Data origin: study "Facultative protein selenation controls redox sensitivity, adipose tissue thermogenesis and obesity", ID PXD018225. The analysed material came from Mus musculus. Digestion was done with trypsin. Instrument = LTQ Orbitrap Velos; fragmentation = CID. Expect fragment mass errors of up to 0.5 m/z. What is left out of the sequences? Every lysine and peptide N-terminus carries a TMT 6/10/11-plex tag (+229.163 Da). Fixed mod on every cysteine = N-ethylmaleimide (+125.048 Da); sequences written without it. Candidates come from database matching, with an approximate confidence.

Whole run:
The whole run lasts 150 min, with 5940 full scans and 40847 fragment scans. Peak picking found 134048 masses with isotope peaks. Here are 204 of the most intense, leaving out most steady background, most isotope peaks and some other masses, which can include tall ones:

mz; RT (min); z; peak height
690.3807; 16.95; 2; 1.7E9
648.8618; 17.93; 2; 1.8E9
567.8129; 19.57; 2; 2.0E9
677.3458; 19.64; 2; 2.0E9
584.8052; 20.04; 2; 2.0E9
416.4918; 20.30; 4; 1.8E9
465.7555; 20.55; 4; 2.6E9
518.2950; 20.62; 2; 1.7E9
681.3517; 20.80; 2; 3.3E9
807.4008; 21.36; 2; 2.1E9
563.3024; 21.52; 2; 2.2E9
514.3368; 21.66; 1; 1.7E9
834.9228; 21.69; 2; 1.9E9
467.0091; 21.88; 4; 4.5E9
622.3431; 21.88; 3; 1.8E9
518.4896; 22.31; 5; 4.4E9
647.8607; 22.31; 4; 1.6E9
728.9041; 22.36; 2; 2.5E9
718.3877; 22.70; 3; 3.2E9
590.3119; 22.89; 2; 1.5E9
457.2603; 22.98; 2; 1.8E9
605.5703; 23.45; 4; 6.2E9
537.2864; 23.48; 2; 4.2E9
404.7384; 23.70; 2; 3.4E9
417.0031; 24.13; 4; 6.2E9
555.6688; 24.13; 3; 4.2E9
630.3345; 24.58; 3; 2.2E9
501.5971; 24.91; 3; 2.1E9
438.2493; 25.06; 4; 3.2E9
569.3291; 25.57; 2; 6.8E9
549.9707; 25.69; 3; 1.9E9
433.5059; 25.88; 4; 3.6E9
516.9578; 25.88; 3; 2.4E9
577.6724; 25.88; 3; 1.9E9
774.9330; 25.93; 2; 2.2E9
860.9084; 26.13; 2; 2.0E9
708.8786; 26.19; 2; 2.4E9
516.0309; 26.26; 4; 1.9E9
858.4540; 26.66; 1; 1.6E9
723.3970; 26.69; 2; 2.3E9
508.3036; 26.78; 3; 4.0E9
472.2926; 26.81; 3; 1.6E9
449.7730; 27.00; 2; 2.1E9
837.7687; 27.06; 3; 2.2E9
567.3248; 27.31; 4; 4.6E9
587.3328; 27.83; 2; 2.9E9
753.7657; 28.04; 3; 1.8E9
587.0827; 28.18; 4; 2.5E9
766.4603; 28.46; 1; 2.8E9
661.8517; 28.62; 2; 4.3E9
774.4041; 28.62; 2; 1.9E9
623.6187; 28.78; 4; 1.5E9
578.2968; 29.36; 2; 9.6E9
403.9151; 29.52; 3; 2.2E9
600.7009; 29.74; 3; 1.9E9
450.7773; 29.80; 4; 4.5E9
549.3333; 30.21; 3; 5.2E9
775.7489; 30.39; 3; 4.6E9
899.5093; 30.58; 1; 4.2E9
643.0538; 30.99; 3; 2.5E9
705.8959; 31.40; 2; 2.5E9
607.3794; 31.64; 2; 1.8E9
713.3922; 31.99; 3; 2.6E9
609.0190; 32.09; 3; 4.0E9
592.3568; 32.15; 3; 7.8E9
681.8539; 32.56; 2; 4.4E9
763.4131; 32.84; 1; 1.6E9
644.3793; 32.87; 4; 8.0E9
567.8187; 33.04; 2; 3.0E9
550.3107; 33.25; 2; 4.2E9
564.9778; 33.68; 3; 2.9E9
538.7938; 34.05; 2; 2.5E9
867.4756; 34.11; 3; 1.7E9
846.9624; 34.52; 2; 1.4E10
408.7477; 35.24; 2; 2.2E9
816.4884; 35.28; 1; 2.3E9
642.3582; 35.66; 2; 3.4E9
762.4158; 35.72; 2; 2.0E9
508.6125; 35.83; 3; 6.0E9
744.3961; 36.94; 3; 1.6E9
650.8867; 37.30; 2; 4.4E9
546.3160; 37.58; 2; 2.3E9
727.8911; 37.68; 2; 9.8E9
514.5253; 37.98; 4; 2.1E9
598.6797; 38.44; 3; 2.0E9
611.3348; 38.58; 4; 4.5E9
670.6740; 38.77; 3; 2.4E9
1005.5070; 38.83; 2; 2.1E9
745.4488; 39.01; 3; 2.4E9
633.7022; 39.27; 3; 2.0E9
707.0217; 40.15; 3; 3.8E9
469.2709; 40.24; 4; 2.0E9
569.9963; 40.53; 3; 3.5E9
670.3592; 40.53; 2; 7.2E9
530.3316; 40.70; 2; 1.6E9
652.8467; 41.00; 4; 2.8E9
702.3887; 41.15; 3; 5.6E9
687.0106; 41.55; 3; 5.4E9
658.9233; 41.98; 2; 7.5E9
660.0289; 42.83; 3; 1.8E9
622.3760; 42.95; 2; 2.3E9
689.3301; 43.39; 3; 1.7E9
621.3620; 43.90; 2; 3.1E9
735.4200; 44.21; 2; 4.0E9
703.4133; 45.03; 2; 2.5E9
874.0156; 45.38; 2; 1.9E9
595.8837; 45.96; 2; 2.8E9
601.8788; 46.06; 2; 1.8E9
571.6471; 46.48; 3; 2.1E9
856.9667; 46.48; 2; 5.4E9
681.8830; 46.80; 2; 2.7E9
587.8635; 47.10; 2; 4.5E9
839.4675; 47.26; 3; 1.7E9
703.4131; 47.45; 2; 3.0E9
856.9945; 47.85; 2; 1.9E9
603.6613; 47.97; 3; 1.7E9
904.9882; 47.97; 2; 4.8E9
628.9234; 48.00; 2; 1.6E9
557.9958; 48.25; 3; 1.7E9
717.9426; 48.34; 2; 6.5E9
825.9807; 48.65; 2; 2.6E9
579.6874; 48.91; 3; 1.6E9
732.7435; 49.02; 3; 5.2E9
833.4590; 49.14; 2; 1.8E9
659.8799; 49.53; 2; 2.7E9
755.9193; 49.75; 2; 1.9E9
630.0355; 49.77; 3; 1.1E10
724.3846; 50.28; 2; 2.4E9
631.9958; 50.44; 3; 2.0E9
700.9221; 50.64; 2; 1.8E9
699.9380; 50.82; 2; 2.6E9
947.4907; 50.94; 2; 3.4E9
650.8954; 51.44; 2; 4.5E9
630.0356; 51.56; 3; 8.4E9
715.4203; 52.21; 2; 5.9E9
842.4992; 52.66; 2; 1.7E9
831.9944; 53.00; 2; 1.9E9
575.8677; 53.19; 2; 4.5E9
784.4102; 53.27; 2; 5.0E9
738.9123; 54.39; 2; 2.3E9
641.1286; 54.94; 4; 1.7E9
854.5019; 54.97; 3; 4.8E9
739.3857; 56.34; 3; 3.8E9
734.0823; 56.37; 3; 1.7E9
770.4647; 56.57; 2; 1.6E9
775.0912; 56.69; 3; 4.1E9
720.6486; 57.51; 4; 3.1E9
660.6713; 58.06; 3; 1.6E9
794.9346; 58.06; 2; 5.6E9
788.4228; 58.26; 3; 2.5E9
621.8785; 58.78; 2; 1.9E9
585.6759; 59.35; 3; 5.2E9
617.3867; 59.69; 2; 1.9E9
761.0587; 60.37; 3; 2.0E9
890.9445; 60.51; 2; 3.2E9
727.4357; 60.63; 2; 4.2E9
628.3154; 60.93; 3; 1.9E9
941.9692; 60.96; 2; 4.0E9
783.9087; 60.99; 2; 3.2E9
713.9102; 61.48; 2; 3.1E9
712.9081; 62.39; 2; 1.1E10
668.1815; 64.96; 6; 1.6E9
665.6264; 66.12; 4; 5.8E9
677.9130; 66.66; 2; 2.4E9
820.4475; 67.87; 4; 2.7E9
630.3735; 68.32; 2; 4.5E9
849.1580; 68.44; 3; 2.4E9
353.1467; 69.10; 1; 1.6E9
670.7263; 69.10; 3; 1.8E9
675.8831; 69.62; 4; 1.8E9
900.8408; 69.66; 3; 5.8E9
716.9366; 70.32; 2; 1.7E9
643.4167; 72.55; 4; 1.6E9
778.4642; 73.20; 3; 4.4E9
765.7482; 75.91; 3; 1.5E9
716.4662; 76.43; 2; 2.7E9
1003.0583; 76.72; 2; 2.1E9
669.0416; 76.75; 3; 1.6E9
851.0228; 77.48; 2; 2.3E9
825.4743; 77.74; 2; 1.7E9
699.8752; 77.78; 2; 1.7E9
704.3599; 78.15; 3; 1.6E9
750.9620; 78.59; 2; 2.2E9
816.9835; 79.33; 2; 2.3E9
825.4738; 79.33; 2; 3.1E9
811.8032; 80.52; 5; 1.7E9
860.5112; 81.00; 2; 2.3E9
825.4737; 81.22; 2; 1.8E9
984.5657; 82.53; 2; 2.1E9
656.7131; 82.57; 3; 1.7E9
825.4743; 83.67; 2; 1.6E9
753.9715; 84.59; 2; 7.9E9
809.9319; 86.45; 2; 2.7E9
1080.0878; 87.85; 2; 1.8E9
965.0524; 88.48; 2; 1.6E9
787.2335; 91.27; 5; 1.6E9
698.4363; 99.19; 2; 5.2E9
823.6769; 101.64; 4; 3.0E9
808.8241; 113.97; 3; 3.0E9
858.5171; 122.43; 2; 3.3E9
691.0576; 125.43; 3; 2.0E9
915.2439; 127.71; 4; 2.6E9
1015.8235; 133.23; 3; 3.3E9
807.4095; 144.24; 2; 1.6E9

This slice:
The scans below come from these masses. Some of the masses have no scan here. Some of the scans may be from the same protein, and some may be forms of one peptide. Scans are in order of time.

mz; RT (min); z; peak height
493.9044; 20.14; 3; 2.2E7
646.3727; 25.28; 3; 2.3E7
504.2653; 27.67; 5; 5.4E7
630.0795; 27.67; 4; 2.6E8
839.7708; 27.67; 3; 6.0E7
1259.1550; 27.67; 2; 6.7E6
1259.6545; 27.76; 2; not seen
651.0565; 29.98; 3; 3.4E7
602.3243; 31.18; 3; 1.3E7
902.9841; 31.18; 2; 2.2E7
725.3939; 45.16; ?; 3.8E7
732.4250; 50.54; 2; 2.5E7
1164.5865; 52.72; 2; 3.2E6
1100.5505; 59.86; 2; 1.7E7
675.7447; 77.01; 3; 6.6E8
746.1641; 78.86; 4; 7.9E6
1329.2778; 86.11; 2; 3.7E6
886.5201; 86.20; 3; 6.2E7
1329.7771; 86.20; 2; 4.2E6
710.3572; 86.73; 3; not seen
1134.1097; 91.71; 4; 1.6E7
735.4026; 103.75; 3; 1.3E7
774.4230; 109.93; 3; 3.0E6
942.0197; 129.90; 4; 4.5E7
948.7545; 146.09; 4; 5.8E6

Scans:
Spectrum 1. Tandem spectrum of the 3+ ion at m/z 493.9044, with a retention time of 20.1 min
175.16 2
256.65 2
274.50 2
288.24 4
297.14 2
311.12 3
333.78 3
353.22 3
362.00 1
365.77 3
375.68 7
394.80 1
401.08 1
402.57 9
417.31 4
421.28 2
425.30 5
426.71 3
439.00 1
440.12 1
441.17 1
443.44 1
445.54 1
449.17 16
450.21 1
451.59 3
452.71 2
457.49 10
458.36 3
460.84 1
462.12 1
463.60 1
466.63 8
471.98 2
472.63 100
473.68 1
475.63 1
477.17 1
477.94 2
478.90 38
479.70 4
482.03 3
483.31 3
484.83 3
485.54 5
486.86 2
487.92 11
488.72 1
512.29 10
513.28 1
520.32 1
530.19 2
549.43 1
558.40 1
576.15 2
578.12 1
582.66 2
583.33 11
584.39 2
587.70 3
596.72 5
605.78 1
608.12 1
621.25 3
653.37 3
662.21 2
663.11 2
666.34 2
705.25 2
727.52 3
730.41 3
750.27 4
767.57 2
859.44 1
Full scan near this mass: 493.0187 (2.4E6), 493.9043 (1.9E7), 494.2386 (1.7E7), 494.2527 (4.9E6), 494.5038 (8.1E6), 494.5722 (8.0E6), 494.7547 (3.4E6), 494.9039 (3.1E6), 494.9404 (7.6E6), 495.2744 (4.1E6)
Suggested sequence: CYEM(ox)ASHLR (prob. 99%)
Peak annotations:
288.24 → y2
365.77 → y6++
425.30 → y3
449.17 → b4++
484.83 → b5++
487.92 → p-H2O+++
512.29 → y4
513.28 → y4 iso1
583.33 → y5
584.39 → y5 iso1
596.72 → b7++
621.25 → b2
653.37 → b8++
730.41 → y6
750.27 → b3

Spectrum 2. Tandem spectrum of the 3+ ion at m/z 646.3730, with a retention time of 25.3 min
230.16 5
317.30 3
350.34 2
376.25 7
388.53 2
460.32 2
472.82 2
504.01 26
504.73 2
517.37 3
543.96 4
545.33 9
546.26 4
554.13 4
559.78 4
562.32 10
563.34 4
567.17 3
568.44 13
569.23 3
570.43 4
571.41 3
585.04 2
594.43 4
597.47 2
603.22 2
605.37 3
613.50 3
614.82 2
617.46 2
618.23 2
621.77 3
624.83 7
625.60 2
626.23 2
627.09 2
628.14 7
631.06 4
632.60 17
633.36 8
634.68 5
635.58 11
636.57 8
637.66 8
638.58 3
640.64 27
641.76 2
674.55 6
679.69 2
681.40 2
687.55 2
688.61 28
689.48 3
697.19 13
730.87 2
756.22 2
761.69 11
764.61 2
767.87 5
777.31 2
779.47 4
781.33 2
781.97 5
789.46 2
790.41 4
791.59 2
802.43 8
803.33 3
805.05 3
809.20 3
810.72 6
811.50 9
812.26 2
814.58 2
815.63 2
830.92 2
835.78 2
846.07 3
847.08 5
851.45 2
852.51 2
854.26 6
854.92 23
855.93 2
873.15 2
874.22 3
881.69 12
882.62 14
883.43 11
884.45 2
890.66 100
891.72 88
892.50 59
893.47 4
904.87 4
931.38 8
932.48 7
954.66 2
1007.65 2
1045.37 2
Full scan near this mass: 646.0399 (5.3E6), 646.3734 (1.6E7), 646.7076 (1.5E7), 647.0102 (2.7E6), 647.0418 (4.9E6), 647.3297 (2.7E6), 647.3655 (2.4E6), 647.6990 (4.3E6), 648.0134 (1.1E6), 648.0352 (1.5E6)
Suggested sequence: SVEQEESKWK (prob. 99%)
Peak annotations:
317.30 → b1
376.25 → y1
504.01 → y4++
517.37 → a3
545.33 → b3
546.26 → b3 iso1
562.32 → y2
563.34 → y2 iso1
568.44 → y5++
640.64 → p-H2O+++
688.61 → b8++
697.19 → y7++
761.69 → y8++
802.43 → b5
803.33 → b5 iso1
931.38 → b6

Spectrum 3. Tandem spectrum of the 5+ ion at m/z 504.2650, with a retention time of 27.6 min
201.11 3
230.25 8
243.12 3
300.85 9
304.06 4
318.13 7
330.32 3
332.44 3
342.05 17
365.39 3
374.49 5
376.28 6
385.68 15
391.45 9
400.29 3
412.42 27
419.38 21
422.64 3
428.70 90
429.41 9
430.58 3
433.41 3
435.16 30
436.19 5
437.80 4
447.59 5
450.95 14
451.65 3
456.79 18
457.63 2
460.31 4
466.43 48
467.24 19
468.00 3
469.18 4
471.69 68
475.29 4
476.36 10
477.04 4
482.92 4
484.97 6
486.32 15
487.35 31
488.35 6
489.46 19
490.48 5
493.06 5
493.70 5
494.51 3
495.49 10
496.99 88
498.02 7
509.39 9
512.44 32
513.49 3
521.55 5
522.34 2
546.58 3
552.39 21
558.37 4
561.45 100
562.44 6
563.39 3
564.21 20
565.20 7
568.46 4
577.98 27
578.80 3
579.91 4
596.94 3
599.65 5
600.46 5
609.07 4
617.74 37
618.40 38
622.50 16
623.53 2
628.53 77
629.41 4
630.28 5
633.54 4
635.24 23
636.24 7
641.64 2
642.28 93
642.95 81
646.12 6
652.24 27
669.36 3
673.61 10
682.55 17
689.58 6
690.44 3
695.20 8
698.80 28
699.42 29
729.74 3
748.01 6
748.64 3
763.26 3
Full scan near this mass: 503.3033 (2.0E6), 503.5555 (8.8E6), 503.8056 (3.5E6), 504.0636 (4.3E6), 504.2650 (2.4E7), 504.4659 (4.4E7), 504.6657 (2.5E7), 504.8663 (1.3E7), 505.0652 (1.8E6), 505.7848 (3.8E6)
Suggested sequence: EREHLEMELEKAEMER (prob. 99%)
Peak annotations:
304.06 → y2
391.45 → b4++
412.42 → y8+++
428.70 → b8+++
435.16 → y3
436.19 → y3 iso1
466.43 → b9+++
487.35 → a2
496.99 → y6++
509.39 → b10+++
512.44 → b6++
561.45 → y7++
564.21 → y4
565.20 → y4 iso1
577.98 → b7++
617.74 → y8++
628.53 → b11+++
635.24 → y5
636.24 → y5 iso1
642.28 → b8++
652.24 → b12+++
682.55 → y9++
695.20 → b13+++
698.80 → b9++

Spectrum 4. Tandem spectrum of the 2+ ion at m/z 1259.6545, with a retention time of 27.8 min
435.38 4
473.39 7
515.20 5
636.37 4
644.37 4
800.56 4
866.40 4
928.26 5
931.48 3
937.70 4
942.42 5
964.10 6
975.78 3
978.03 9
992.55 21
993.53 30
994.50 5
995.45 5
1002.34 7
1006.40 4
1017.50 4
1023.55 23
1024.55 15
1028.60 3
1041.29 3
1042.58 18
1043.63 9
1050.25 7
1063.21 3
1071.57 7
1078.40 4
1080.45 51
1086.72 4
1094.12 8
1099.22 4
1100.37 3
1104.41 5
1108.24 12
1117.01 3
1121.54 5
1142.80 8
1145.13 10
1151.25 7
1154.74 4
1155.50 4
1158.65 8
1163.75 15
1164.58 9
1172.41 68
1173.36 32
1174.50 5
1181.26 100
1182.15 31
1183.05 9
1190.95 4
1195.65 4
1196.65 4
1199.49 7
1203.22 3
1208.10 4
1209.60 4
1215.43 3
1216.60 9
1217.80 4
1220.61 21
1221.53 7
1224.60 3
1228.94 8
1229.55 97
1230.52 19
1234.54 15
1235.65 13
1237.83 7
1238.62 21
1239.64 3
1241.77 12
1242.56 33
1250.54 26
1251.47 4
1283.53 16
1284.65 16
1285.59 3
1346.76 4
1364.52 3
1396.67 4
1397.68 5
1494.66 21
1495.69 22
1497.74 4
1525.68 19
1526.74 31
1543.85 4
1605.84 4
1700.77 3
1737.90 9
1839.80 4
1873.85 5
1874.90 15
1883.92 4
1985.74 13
Suggested sequence: EREHLEMELEKAEMER via the M+1 peak (prob. 99%)
Peak annotations:
515.20 → b2
644.37 → b3
866.40 → a5
992.55 → y6
1006.40 → b6-NH3
1023.55 → b6
1024.55 → b6 iso1
1080.45 → y15++
1104.41 → y7-NH3
1121.54 → y7
1172.41 → b15++
1216.60 → y8-H2O
1234.54 → y8
1235.65 → y8 iso1
1283.53 → b8
1284.65 → b8 iso1
1396.67 → b9
1494.66 → y10
1495.69 → y10 iso1
1497.74 → a10
1525.68 → b10
1873.85 → y13

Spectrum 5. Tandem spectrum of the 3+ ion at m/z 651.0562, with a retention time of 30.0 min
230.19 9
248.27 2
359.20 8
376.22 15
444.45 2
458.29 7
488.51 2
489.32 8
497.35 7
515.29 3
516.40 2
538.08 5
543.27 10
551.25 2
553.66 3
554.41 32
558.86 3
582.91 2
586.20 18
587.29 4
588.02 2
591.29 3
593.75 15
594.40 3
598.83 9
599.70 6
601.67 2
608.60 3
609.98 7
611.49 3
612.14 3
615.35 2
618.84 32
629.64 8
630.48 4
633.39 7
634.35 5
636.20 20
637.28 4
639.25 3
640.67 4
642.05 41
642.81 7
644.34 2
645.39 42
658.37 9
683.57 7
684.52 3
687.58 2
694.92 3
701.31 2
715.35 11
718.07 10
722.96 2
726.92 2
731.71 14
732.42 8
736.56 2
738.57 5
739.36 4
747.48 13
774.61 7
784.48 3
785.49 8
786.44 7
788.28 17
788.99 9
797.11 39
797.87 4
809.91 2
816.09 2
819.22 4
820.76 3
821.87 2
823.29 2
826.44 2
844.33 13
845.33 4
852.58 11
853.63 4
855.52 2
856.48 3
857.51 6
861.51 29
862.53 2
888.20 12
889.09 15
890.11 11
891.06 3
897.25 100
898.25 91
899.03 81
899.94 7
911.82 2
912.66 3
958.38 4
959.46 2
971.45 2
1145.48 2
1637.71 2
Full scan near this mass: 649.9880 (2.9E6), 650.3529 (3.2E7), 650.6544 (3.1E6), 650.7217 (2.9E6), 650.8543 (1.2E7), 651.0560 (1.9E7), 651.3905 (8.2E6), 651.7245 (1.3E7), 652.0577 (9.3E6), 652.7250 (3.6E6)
Suggested sequence: EVQEENKFLK (prob. 99%)
Peak annotations:
359.20 → b1 or y1-NH3
376.22 → y1
458.29 → b2
489.32 → y2
497.35 → y4++
554.41 → y5++
586.20 → b3
587.29 → b3 iso1
618.84 → y6++
636.20 → y3
637.28 → y3 iso1
645.39 → p-H2O+++
658.37 → b7++
683.57 → y7++
715.35 → b4
731.71 → b8++
747.48 → y8++
788.28 → b9++
797.11 → y9++
844.33 → b5
845.33 → b5 iso1
958.38 → b6
959.46 → b6 iso1

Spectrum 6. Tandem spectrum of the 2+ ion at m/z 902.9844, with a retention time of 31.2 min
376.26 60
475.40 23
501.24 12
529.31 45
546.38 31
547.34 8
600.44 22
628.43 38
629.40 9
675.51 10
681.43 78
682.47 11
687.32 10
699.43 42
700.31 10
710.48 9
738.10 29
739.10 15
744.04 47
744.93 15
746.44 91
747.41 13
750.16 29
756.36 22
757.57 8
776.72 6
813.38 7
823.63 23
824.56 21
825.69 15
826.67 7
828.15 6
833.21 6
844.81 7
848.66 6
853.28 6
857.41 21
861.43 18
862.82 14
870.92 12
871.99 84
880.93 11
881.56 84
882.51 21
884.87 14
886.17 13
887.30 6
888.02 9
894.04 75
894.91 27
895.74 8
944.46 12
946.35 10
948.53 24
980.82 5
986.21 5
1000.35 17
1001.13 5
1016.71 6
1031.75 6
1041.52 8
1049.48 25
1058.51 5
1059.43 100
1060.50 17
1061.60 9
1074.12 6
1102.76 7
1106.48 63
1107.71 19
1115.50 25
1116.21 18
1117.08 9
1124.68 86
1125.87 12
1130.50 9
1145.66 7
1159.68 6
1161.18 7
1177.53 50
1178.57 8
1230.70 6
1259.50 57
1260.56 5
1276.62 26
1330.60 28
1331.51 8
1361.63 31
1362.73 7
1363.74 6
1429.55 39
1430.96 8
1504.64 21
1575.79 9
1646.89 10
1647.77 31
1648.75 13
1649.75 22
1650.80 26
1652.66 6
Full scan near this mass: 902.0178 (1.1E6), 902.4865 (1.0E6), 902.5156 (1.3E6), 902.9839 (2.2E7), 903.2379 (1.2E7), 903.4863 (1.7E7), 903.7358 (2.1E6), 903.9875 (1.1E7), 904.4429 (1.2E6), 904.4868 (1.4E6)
Suggested sequence: ACVAGTSDAEAVK (prob. 99%)
Peak annotations:
376.26 → y1
475.40 → y2
501.24 → a2
529.31 → b2
546.38 → y3
547.34 → y3 iso1
600.44 → a3
628.43 → b3
629.40 → b3 iso1
675.51 → y4
681.43 → b4-H2O
682.47 → b4-H2O iso1
699.43 → b4
700.31 → b4 iso1
746.44 → y5
747.41 → y5 iso1
756.36 → b5
857.41 → b6
861.43 → y6
894.04 → p-H2O++
944.46 → b7
948.53 → y7
1041.52 → b8-H2O
1049.48 → y8
1059.43 → b8
1060.50 → b8 iso1
1106.48 → y9
1130.50 → b9
1159.68 → y10-H2O
1177.53 → y10
1178.57 → y10 iso1
1259.50 → b10
1260.56 → b10 iso1
1276.62 → y11
1330.60 → b11
1331.51 → b11 iso1
1429.55 → b12
1504.64 → y12

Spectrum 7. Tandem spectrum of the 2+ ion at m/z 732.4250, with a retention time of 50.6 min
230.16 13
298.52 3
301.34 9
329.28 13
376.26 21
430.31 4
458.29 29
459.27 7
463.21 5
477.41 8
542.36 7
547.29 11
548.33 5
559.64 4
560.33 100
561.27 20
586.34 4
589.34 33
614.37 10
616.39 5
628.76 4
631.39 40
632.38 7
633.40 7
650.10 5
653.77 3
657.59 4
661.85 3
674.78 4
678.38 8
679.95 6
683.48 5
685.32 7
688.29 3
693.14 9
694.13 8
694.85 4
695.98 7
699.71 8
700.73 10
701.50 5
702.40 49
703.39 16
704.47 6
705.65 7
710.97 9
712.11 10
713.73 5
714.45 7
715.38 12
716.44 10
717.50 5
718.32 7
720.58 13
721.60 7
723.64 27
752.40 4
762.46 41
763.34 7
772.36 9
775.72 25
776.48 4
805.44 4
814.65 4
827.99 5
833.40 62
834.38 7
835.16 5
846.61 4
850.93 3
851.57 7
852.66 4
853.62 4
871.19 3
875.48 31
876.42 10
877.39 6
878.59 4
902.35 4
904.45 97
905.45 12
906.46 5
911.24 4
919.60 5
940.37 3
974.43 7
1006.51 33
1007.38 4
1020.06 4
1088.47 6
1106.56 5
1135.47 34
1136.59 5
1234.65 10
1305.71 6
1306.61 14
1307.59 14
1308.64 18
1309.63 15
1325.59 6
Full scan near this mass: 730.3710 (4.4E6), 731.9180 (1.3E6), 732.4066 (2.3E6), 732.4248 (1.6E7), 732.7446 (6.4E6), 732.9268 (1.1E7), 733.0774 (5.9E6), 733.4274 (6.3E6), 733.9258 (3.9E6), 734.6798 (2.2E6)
Suggested sequence: VEMLMAPSK (prob. 99%)
Peak annotations:
301.34 → a1
329.28 → b1
376.26 → y1
430.31 → a2
458.29 → b2
459.27 → b2 iso1
463.21 → y2
542.36 → y3-H2O
560.33 → y3
589.34 → b3
614.37 → y4-NH3
631.39 → y4
632.38 → y4 iso1
702.40 → b4
703.39 → b4 iso1
723.64 → p-H2O++
762.46 → y5
763.34 → y5 iso1
805.44 → a5
833.40 → b5
834.38 → b5 iso1
875.48 → y6
876.42 → y6 iso1
904.45 → b6
905.45 → b6 iso1
1006.51 → y7
1007.38 → y7 iso1
1088.47 → b8
1135.47 → y8
1136.59 → y8 iso1

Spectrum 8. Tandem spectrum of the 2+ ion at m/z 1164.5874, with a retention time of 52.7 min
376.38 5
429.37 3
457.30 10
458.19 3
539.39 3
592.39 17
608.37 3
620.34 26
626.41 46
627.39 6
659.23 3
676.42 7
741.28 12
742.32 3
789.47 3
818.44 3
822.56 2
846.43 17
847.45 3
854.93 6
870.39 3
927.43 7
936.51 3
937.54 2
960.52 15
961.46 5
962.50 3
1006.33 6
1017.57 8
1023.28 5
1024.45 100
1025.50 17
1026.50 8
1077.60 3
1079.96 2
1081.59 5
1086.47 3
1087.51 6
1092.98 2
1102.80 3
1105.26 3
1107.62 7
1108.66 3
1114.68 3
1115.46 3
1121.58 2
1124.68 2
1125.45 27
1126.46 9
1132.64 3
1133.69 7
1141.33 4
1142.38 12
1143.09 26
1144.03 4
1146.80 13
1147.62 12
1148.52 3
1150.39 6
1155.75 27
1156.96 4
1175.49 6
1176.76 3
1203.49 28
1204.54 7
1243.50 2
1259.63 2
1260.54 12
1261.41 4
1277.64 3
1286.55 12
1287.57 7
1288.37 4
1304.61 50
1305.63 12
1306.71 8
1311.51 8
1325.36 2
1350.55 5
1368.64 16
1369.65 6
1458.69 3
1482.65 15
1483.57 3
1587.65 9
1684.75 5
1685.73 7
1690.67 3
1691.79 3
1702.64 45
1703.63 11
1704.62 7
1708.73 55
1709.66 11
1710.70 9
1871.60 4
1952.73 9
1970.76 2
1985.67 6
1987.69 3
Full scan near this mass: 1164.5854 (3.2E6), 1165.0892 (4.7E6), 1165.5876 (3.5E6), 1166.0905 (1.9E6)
Suggested sequence: LNYPENGWTPGEDSYK (prob. 99%)
Peak annotations:
376.38 → y1
429.37 → a2
457.30 → b2
458.19 → b2 iso1
539.39 → y2
592.39 → a3
608.37 → y3-H2O
620.34 → b3
626.41 → y3
627.39 → y3 iso1
741.28 → y4
742.32 → y4 iso1
818.44 → a5
846.43 → b5
847.45 → b5 iso1
854.93 → y13++
870.39 → y5
927.43 → y6
936.51 → y14++
960.52 → b6
961.46 → b6 iso1
1017.57 → b7
1024.45 → y7
1025.50 → y7 iso1
1125.45 → y8
1126.46 → y8 iso1
1155.75 → p-H2O++
1203.49 → b8
1204.54 → b8 iso1
1286.55 → b9-H2O
1304.61 → b9
1305.63 → b9 iso1
1311.51 → y9
1350.55 → y10-H2O
1368.64 → y10
1369.65 → y10 iso1
1458.69 → b11
1482.65 → y11
1483.57 → y11 iso1
1587.65 → b12
1684.75 → b13-H2O
1685.73 → b13-NH3
1690.67 → y13-H2O
1702.64 → b13
1703.63 → b13 iso1
1708.73 → y13
1709.66 → y13 iso1
1952.73 → b15

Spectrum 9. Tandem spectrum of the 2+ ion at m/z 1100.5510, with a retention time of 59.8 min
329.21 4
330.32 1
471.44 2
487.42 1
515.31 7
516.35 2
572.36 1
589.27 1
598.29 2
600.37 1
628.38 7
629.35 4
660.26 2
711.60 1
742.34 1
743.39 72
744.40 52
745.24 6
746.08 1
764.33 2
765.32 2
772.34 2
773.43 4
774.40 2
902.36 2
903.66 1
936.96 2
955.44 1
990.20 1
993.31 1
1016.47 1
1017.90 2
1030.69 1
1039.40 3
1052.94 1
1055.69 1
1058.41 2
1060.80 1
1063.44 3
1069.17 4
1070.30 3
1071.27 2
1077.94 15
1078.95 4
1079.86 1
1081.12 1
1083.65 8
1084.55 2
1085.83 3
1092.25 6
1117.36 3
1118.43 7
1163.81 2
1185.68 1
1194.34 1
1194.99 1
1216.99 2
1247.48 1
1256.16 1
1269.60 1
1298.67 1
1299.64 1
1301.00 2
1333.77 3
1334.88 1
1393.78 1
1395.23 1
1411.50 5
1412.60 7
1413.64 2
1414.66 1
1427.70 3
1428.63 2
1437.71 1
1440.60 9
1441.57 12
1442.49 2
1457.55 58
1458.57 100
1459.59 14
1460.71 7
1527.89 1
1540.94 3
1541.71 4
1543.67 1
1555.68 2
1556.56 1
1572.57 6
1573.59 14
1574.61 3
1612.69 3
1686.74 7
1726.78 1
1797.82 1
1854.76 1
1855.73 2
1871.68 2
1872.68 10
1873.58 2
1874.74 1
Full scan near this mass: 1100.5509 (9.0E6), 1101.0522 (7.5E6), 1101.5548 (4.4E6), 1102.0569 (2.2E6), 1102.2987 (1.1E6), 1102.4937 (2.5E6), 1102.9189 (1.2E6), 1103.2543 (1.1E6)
Suggested sequence: VWLDPNETNEIANANS(fo)R (prob. 80%); or something else (prob. 20%)
Peak annotations:
329.21 → b1
515.31 → b2
516.35 → b2 iso1
628.38 → b3
660.26 → y6
743.39 → b4
773.43 → y7
774.40 → y7 iso1
1083.65 → b7
1084.55 → b7 iso1
1117.36 → y10
1427.70 → b10
1428.63 → b10 iso1
1440.60 → y13-NH3
1457.55 → y13
1540.94 → b11
1572.57 → y14

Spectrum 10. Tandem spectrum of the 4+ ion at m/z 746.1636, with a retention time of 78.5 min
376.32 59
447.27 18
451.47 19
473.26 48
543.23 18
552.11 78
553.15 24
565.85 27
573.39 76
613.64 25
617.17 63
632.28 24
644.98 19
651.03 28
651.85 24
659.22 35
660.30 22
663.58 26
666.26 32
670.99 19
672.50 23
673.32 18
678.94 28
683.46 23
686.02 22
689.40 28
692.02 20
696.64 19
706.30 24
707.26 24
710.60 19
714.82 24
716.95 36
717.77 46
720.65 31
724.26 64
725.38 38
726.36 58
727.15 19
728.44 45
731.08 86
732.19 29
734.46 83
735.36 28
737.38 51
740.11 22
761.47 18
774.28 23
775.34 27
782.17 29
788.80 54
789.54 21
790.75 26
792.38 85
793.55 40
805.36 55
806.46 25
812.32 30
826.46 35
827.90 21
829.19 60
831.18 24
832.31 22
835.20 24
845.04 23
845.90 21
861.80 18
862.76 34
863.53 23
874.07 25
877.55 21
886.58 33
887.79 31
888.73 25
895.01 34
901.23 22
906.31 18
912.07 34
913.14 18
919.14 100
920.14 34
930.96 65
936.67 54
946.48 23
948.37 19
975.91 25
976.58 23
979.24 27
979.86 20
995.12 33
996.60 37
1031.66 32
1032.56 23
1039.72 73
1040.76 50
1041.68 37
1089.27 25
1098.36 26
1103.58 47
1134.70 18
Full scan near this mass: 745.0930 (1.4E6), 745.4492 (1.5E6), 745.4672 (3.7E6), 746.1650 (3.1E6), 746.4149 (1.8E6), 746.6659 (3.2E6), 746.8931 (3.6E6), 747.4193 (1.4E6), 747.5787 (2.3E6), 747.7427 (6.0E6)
Suggested sequence: unknown

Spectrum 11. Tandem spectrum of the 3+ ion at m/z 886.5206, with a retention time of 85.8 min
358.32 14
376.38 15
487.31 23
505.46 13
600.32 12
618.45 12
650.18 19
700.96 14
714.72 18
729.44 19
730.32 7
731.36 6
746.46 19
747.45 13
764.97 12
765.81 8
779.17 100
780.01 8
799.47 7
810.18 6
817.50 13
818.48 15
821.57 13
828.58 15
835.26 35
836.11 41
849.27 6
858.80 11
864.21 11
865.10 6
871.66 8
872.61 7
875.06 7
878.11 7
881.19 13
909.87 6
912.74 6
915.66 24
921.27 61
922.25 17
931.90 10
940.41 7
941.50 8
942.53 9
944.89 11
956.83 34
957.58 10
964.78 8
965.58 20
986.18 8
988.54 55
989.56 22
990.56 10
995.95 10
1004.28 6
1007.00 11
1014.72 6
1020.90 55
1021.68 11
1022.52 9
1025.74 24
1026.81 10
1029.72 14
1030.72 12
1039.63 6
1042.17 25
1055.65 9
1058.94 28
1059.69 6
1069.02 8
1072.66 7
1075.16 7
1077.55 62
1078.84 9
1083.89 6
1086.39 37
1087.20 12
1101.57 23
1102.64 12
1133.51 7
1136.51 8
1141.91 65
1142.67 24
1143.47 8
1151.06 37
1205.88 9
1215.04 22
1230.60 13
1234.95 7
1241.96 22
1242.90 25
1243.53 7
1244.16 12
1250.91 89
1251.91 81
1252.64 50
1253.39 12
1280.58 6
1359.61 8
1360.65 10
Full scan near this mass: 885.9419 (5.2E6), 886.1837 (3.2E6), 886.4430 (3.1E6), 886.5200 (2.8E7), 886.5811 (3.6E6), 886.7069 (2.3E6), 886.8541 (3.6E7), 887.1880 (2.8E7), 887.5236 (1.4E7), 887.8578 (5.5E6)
Suggested sequence: QEIEVLKEEIGNAQLEK (prob. 99%)
Peak annotations:
358.32 → b1 or y1-H2O
376.38 → y1
487.31 → b2 or y2-H2O
505.46 → y2
600.32 → b3
618.45 → y3
650.18 → b7++
714.72 → b8++
729.44 → b4 or y4-NH3
746.46 → y4
779.17 → b9++
799.47 → y5-H2O
817.50 → y5
828.58 → b5
835.26 → b10++
864.21 → b11++
915.66 → y12++
921.27 → b12++
941.50 → b6
956.83 → b13++
988.54 → y7
989.56 → y7 iso1
1020.90 → b14++
1029.72 → y14++
1077.55 → b15++
1086.39 → y15++
1101.57 → y8
1102.64 → y8 iso1
1141.91 → b16++
1151.06 → y16++
1230.60 → y9
1359.61 → y10

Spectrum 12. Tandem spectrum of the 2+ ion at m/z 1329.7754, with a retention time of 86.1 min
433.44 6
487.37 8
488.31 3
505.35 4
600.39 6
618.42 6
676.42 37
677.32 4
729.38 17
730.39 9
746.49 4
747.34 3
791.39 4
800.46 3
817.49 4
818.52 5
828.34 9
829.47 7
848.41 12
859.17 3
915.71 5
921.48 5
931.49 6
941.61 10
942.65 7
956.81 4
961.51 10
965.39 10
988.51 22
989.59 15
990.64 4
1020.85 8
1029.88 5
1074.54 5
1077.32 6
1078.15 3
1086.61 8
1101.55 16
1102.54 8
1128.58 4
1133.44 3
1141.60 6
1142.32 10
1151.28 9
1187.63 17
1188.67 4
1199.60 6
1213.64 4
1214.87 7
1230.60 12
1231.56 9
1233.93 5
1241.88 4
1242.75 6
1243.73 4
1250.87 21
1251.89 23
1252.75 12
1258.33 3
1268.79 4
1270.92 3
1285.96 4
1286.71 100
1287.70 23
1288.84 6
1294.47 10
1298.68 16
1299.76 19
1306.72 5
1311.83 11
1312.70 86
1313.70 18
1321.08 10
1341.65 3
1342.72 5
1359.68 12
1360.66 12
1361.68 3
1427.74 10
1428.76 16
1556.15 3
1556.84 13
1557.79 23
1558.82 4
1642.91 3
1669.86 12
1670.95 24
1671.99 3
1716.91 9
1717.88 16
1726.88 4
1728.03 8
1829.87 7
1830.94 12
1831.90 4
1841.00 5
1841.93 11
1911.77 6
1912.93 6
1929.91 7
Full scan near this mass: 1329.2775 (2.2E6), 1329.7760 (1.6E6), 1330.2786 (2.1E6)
Suggested sequence: QEIEVLKEEIGNAQLEK via the M+1 peak (prob. 90%); or QEIEVLKEEIGN(deam)AQLEK (prob. 5%)
Peak annotations for the leading candidate:
487.37 → b2
505.35 → y2
618.42 → y3
729.38 → b4
730.39 → b4 iso1
746.49 → y4
747.34 → y4 iso1
817.49 → y5
828.34 → b5
931.49 → y6
941.61 → b6
942.65 → b6 iso1
988.51 → y7
989.59 → y7 iso1
1101.55 → y8
1102.54 → y8 iso1
1213.64 → y9-NH3
1230.60 → y9
1231.56 → y9 iso1
1298.68 → b7
1341.65 → y10-H2O
1342.72 → y10-NH3
1359.68 → y10
1360.66 → y10 iso1
1427.74 → b8
1556.84 → b9
1669.86 → b10
1716.91 → y11
1726.88 → b11
1841.00 → b12

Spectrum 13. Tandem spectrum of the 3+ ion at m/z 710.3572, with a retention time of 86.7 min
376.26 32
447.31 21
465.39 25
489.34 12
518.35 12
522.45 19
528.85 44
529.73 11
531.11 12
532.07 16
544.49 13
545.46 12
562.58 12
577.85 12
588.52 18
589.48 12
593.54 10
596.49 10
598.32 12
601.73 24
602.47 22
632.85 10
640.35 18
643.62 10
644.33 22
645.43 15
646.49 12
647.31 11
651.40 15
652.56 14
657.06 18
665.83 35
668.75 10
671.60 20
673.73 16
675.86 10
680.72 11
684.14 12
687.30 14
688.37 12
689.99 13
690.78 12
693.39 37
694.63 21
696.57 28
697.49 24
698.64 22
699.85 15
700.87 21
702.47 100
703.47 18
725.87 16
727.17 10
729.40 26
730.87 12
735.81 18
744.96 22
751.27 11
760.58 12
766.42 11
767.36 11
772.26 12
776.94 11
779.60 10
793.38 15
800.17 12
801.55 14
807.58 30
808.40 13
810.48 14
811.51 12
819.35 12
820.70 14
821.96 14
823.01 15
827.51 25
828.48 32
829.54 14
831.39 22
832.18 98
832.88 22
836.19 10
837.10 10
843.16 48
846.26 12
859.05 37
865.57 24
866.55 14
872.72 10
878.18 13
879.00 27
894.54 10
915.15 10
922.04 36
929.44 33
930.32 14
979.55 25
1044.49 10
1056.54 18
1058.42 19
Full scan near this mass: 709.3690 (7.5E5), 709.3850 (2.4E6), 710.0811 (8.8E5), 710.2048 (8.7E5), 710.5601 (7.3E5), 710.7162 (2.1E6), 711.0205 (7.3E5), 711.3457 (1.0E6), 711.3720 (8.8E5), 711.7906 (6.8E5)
Suggested sequence: none found

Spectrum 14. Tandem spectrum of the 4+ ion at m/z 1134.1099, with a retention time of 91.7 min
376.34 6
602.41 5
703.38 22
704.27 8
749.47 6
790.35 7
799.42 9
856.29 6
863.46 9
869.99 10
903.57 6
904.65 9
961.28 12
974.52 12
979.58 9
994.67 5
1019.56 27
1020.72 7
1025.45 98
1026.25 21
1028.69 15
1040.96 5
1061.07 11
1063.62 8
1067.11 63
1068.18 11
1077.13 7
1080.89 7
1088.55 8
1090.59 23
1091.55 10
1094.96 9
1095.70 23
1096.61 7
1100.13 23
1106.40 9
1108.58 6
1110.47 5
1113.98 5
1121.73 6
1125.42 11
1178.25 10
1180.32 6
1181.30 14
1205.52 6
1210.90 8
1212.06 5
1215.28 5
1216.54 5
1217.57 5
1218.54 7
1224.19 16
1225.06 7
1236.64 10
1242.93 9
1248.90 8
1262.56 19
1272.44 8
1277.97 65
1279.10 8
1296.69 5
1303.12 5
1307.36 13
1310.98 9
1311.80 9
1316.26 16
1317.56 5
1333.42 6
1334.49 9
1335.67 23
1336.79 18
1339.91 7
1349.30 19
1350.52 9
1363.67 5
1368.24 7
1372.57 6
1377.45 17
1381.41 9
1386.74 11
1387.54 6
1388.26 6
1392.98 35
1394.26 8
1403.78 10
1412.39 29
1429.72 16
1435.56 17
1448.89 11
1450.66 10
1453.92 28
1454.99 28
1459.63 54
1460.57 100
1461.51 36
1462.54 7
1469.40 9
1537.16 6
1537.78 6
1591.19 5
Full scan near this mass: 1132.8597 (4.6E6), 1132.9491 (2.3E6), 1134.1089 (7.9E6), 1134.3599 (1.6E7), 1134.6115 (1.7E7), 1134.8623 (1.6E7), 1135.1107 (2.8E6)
Suggested sequence: QTEDSLANEQDHLASKEEELKDVQNMNFLLK (prob. 99%)
Peak annotations:
376.34 → y1
602.41 → y3
703.38 → b4
704.27 → b4 iso1
749.47 → y4
790.35 → b5
799.42 → b12++
863.46 → y5
904.65 → y11++
961.28 → y12++
974.52 → b7
994.67 → y6
1025.45 → y20+++ or y13++
1028.69 → b21+++
1067.11 → b22+++
1088.55 → b8
1090.59 → y7-H2O or y14++
1106.40 → y22+++
1108.58 → y7
1178.25 → b17++
1217.57 → b9
1236.64 → y8
1242.93 → b18++ or y26-H2O+++
1248.90 → y26+++
1262.56 → b27+++
1277.97 → y27+++
1307.36 → b19++
1316.26 → y28+++
1333.42 → y16++
1335.67 → y9
1336.79 → y9 iso1
1363.67 → b20++
1392.98 → y30+++
1412.39 → y18++
1450.66 → y10
1460.57 → b11
1461.51 → b11 iso1

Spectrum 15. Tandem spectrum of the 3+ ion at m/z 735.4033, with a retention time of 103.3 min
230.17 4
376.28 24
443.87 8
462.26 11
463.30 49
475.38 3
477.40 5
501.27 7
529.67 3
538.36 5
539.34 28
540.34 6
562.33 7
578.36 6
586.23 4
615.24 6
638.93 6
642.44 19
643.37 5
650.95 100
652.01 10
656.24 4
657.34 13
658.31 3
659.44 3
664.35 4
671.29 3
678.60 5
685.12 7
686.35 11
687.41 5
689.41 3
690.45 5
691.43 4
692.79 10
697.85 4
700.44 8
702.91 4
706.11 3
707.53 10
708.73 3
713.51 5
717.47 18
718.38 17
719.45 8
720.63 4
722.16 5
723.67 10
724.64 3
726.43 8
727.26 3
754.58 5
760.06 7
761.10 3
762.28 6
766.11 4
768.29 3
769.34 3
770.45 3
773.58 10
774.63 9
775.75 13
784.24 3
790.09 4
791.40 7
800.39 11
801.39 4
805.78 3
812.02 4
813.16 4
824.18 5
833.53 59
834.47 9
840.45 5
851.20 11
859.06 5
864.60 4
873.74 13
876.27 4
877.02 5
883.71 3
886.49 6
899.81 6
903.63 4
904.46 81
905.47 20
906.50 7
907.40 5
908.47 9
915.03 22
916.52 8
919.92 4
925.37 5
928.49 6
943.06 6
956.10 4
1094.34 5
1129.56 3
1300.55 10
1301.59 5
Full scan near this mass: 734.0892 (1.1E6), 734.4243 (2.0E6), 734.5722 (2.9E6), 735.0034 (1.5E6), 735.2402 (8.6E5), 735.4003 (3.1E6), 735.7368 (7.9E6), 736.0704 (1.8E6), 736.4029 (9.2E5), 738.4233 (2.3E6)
Suggested sequence: SIEMTIPQFQNFYK (prob. 99%)
Peak annotations:
376.28 → y1
501.27 → b7++
539.34 → y2
540.34 → y2 iso1
650.95 → y8++
686.35 → y3
687.41 → y3 iso1
690.45 → b4
707.53 → y9++
791.40 → b5
800.39 → y4
801.39 → y4 iso1
833.53 → b12++
886.49 → b6-H2O
904.46 → b6
905.47 → b6 iso1
915.03 → b13++
928.49 → y5
1129.56 → b8
1300.55 → y8
1301.59 → y8 iso1

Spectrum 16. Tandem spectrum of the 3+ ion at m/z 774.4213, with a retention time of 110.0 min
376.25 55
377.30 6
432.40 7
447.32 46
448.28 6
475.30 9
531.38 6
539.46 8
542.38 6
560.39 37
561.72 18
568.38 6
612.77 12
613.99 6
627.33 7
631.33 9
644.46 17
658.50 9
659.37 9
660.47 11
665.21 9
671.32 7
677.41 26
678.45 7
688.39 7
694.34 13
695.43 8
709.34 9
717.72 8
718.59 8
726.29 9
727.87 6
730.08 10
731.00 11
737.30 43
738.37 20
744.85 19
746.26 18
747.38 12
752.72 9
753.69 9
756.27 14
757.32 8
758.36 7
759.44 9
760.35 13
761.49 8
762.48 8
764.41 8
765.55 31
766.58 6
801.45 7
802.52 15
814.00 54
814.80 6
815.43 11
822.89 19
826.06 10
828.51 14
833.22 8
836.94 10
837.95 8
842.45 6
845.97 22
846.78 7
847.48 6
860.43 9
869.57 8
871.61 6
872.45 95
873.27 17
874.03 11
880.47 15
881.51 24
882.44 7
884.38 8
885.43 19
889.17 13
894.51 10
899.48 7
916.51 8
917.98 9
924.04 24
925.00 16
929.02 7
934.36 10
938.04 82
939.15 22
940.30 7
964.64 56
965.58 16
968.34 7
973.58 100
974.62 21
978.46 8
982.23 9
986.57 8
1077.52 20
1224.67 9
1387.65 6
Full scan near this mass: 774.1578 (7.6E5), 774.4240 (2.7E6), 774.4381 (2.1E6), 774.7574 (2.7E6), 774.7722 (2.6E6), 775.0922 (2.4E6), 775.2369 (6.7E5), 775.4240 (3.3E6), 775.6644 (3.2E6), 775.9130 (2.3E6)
Suggested sequence: SSSGVLSMVFYTDSAIAK (prob. 90%)
Peak annotations:
376.25 → y1
377.30 → y1 iso1
447.32 → y2
448.28 → y2 iso1
539.46 → b9++
542.38 → y3-H2O
560.39 → y3
612.77 → b10++
631.33 → y4
694.34 → b11++
718.59 → y5
744.85 → b12++
760.35 → b6
802.52 → b13++
815.43 → y6-H2O
845.97 → b14++
847.48 → b7
872.45 → b15-H2O++
881.51 → b15++
929.02 → b16-H2O++
934.36 → y7
938.04 → b16++
964.64 → b17-H2O++
973.58 → b17++
978.46 → b8
1077.52 → b9
1224.67 → b10
1387.65 → b11

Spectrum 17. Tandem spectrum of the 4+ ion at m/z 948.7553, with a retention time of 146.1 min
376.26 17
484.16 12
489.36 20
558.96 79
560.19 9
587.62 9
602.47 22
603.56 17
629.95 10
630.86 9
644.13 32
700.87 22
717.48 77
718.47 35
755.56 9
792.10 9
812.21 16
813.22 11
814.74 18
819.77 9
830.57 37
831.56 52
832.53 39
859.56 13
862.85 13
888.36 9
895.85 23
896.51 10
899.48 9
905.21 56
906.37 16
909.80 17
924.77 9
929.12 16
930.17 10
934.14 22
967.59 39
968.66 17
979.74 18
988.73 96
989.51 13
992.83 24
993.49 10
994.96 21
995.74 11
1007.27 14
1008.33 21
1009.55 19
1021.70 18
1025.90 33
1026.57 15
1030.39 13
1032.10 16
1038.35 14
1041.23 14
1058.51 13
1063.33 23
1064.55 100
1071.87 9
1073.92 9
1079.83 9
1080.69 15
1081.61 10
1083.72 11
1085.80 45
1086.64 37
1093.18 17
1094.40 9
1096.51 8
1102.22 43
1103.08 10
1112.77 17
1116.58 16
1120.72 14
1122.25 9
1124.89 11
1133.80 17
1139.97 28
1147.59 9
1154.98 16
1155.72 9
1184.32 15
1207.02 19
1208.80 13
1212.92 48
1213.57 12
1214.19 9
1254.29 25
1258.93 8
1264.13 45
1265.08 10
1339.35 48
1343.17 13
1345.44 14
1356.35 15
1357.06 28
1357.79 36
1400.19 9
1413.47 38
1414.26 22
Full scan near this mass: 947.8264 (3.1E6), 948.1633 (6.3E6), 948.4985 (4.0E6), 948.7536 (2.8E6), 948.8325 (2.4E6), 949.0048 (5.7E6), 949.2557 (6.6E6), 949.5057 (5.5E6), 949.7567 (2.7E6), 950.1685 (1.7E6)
Suggested sequence: TALKEDGILCCQGECQWLHLDLIK (prob. 99%)
Peak annotations:
376.26 → y1
489.36 → y2
558.96 → b6++
587.62 → b7++
602.47 → y3
644.13 → b8++
717.48 → y4
718.47 → y4 iso1
814.74 → b10++
830.57 → y5
905.21 → y12++
967.59 → y6
968.66 → y6 iso1
992.83 → b12++
1025.90 → b20+++
1064.55 → b21+++
1080.69 → y7
1081.61 → y7 iso1
1085.80 → b14++
1102.22 → b22+++
1116.58 → b6
1155.72 → b7-H2O
1413.47 → b18++

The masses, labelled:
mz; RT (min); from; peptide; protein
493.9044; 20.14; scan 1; CYEM(ox)ASHLR; Pfn1
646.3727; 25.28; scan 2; SVEQEESKWK; Ktn1
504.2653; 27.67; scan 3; EREHLEMELEKAEMER; Ktn1
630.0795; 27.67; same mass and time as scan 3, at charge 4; EREHLEMELEKAEMER; Ktn1
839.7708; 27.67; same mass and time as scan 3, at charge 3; EREHLEMELEKAEMER; Ktn1
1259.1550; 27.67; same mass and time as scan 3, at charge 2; EREHLEMELEKAEMER; Ktn1
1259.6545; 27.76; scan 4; EREHLEMELEKAEMER via the M+1 peak; Ktn1
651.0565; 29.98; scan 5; EVQEENKFLK; Ktn1
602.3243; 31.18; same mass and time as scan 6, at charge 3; ACVAGTSDAEAVK; Ktn1
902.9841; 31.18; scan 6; ACVAGTSDAEAVK; Ktn1
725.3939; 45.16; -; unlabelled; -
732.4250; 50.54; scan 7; VEMLMAPSK; Ktn1
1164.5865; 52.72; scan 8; LNYPENGWTPGEDSYK; Nrp1
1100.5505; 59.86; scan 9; VWLDPNETNEIANANS(fo)R (uncertain); Rpl19, if the peptide is right
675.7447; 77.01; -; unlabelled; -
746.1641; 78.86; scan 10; unlabelled; -
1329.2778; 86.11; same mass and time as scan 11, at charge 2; QEIEVLKEEIGNAQLEK; Ktn1
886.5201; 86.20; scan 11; QEIEVLKEEIGNAQLEK; Ktn1
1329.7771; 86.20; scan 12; QEIEVLKEEIGNAQLEK via the M+1 peak; Ktn1
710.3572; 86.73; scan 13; unlabelled; -
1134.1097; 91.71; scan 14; QTEDSLANEQDHLASKEEELKDVQNMNFLLK; Ktn1
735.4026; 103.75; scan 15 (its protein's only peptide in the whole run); SIEMTIPQFQNFYK; Commd6 (rests on one peptide)
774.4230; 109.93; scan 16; SSSGVLSMVFYTDSAIAK; Nrp1
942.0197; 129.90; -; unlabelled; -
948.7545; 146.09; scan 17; TALKEDGILCCQGECQWLHLDLIK; Srm

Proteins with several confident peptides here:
- Scans 2, 3, 4, 5, 6, 7, 11, 12 and 14: 7 peptides of Kinectin (Ktn1, Q61595). These scans cover residues 183-191, 621-651, 839-855, 945-954, 1080-1092, 1132-1141 and 1181-1196 of its 1327 residues.
- Scans 8 and 16: 2 peptides of Neuropilin-1 (Nrp1, P97333). These scans cover residues 238-255 and 308-323 of its 923 residues.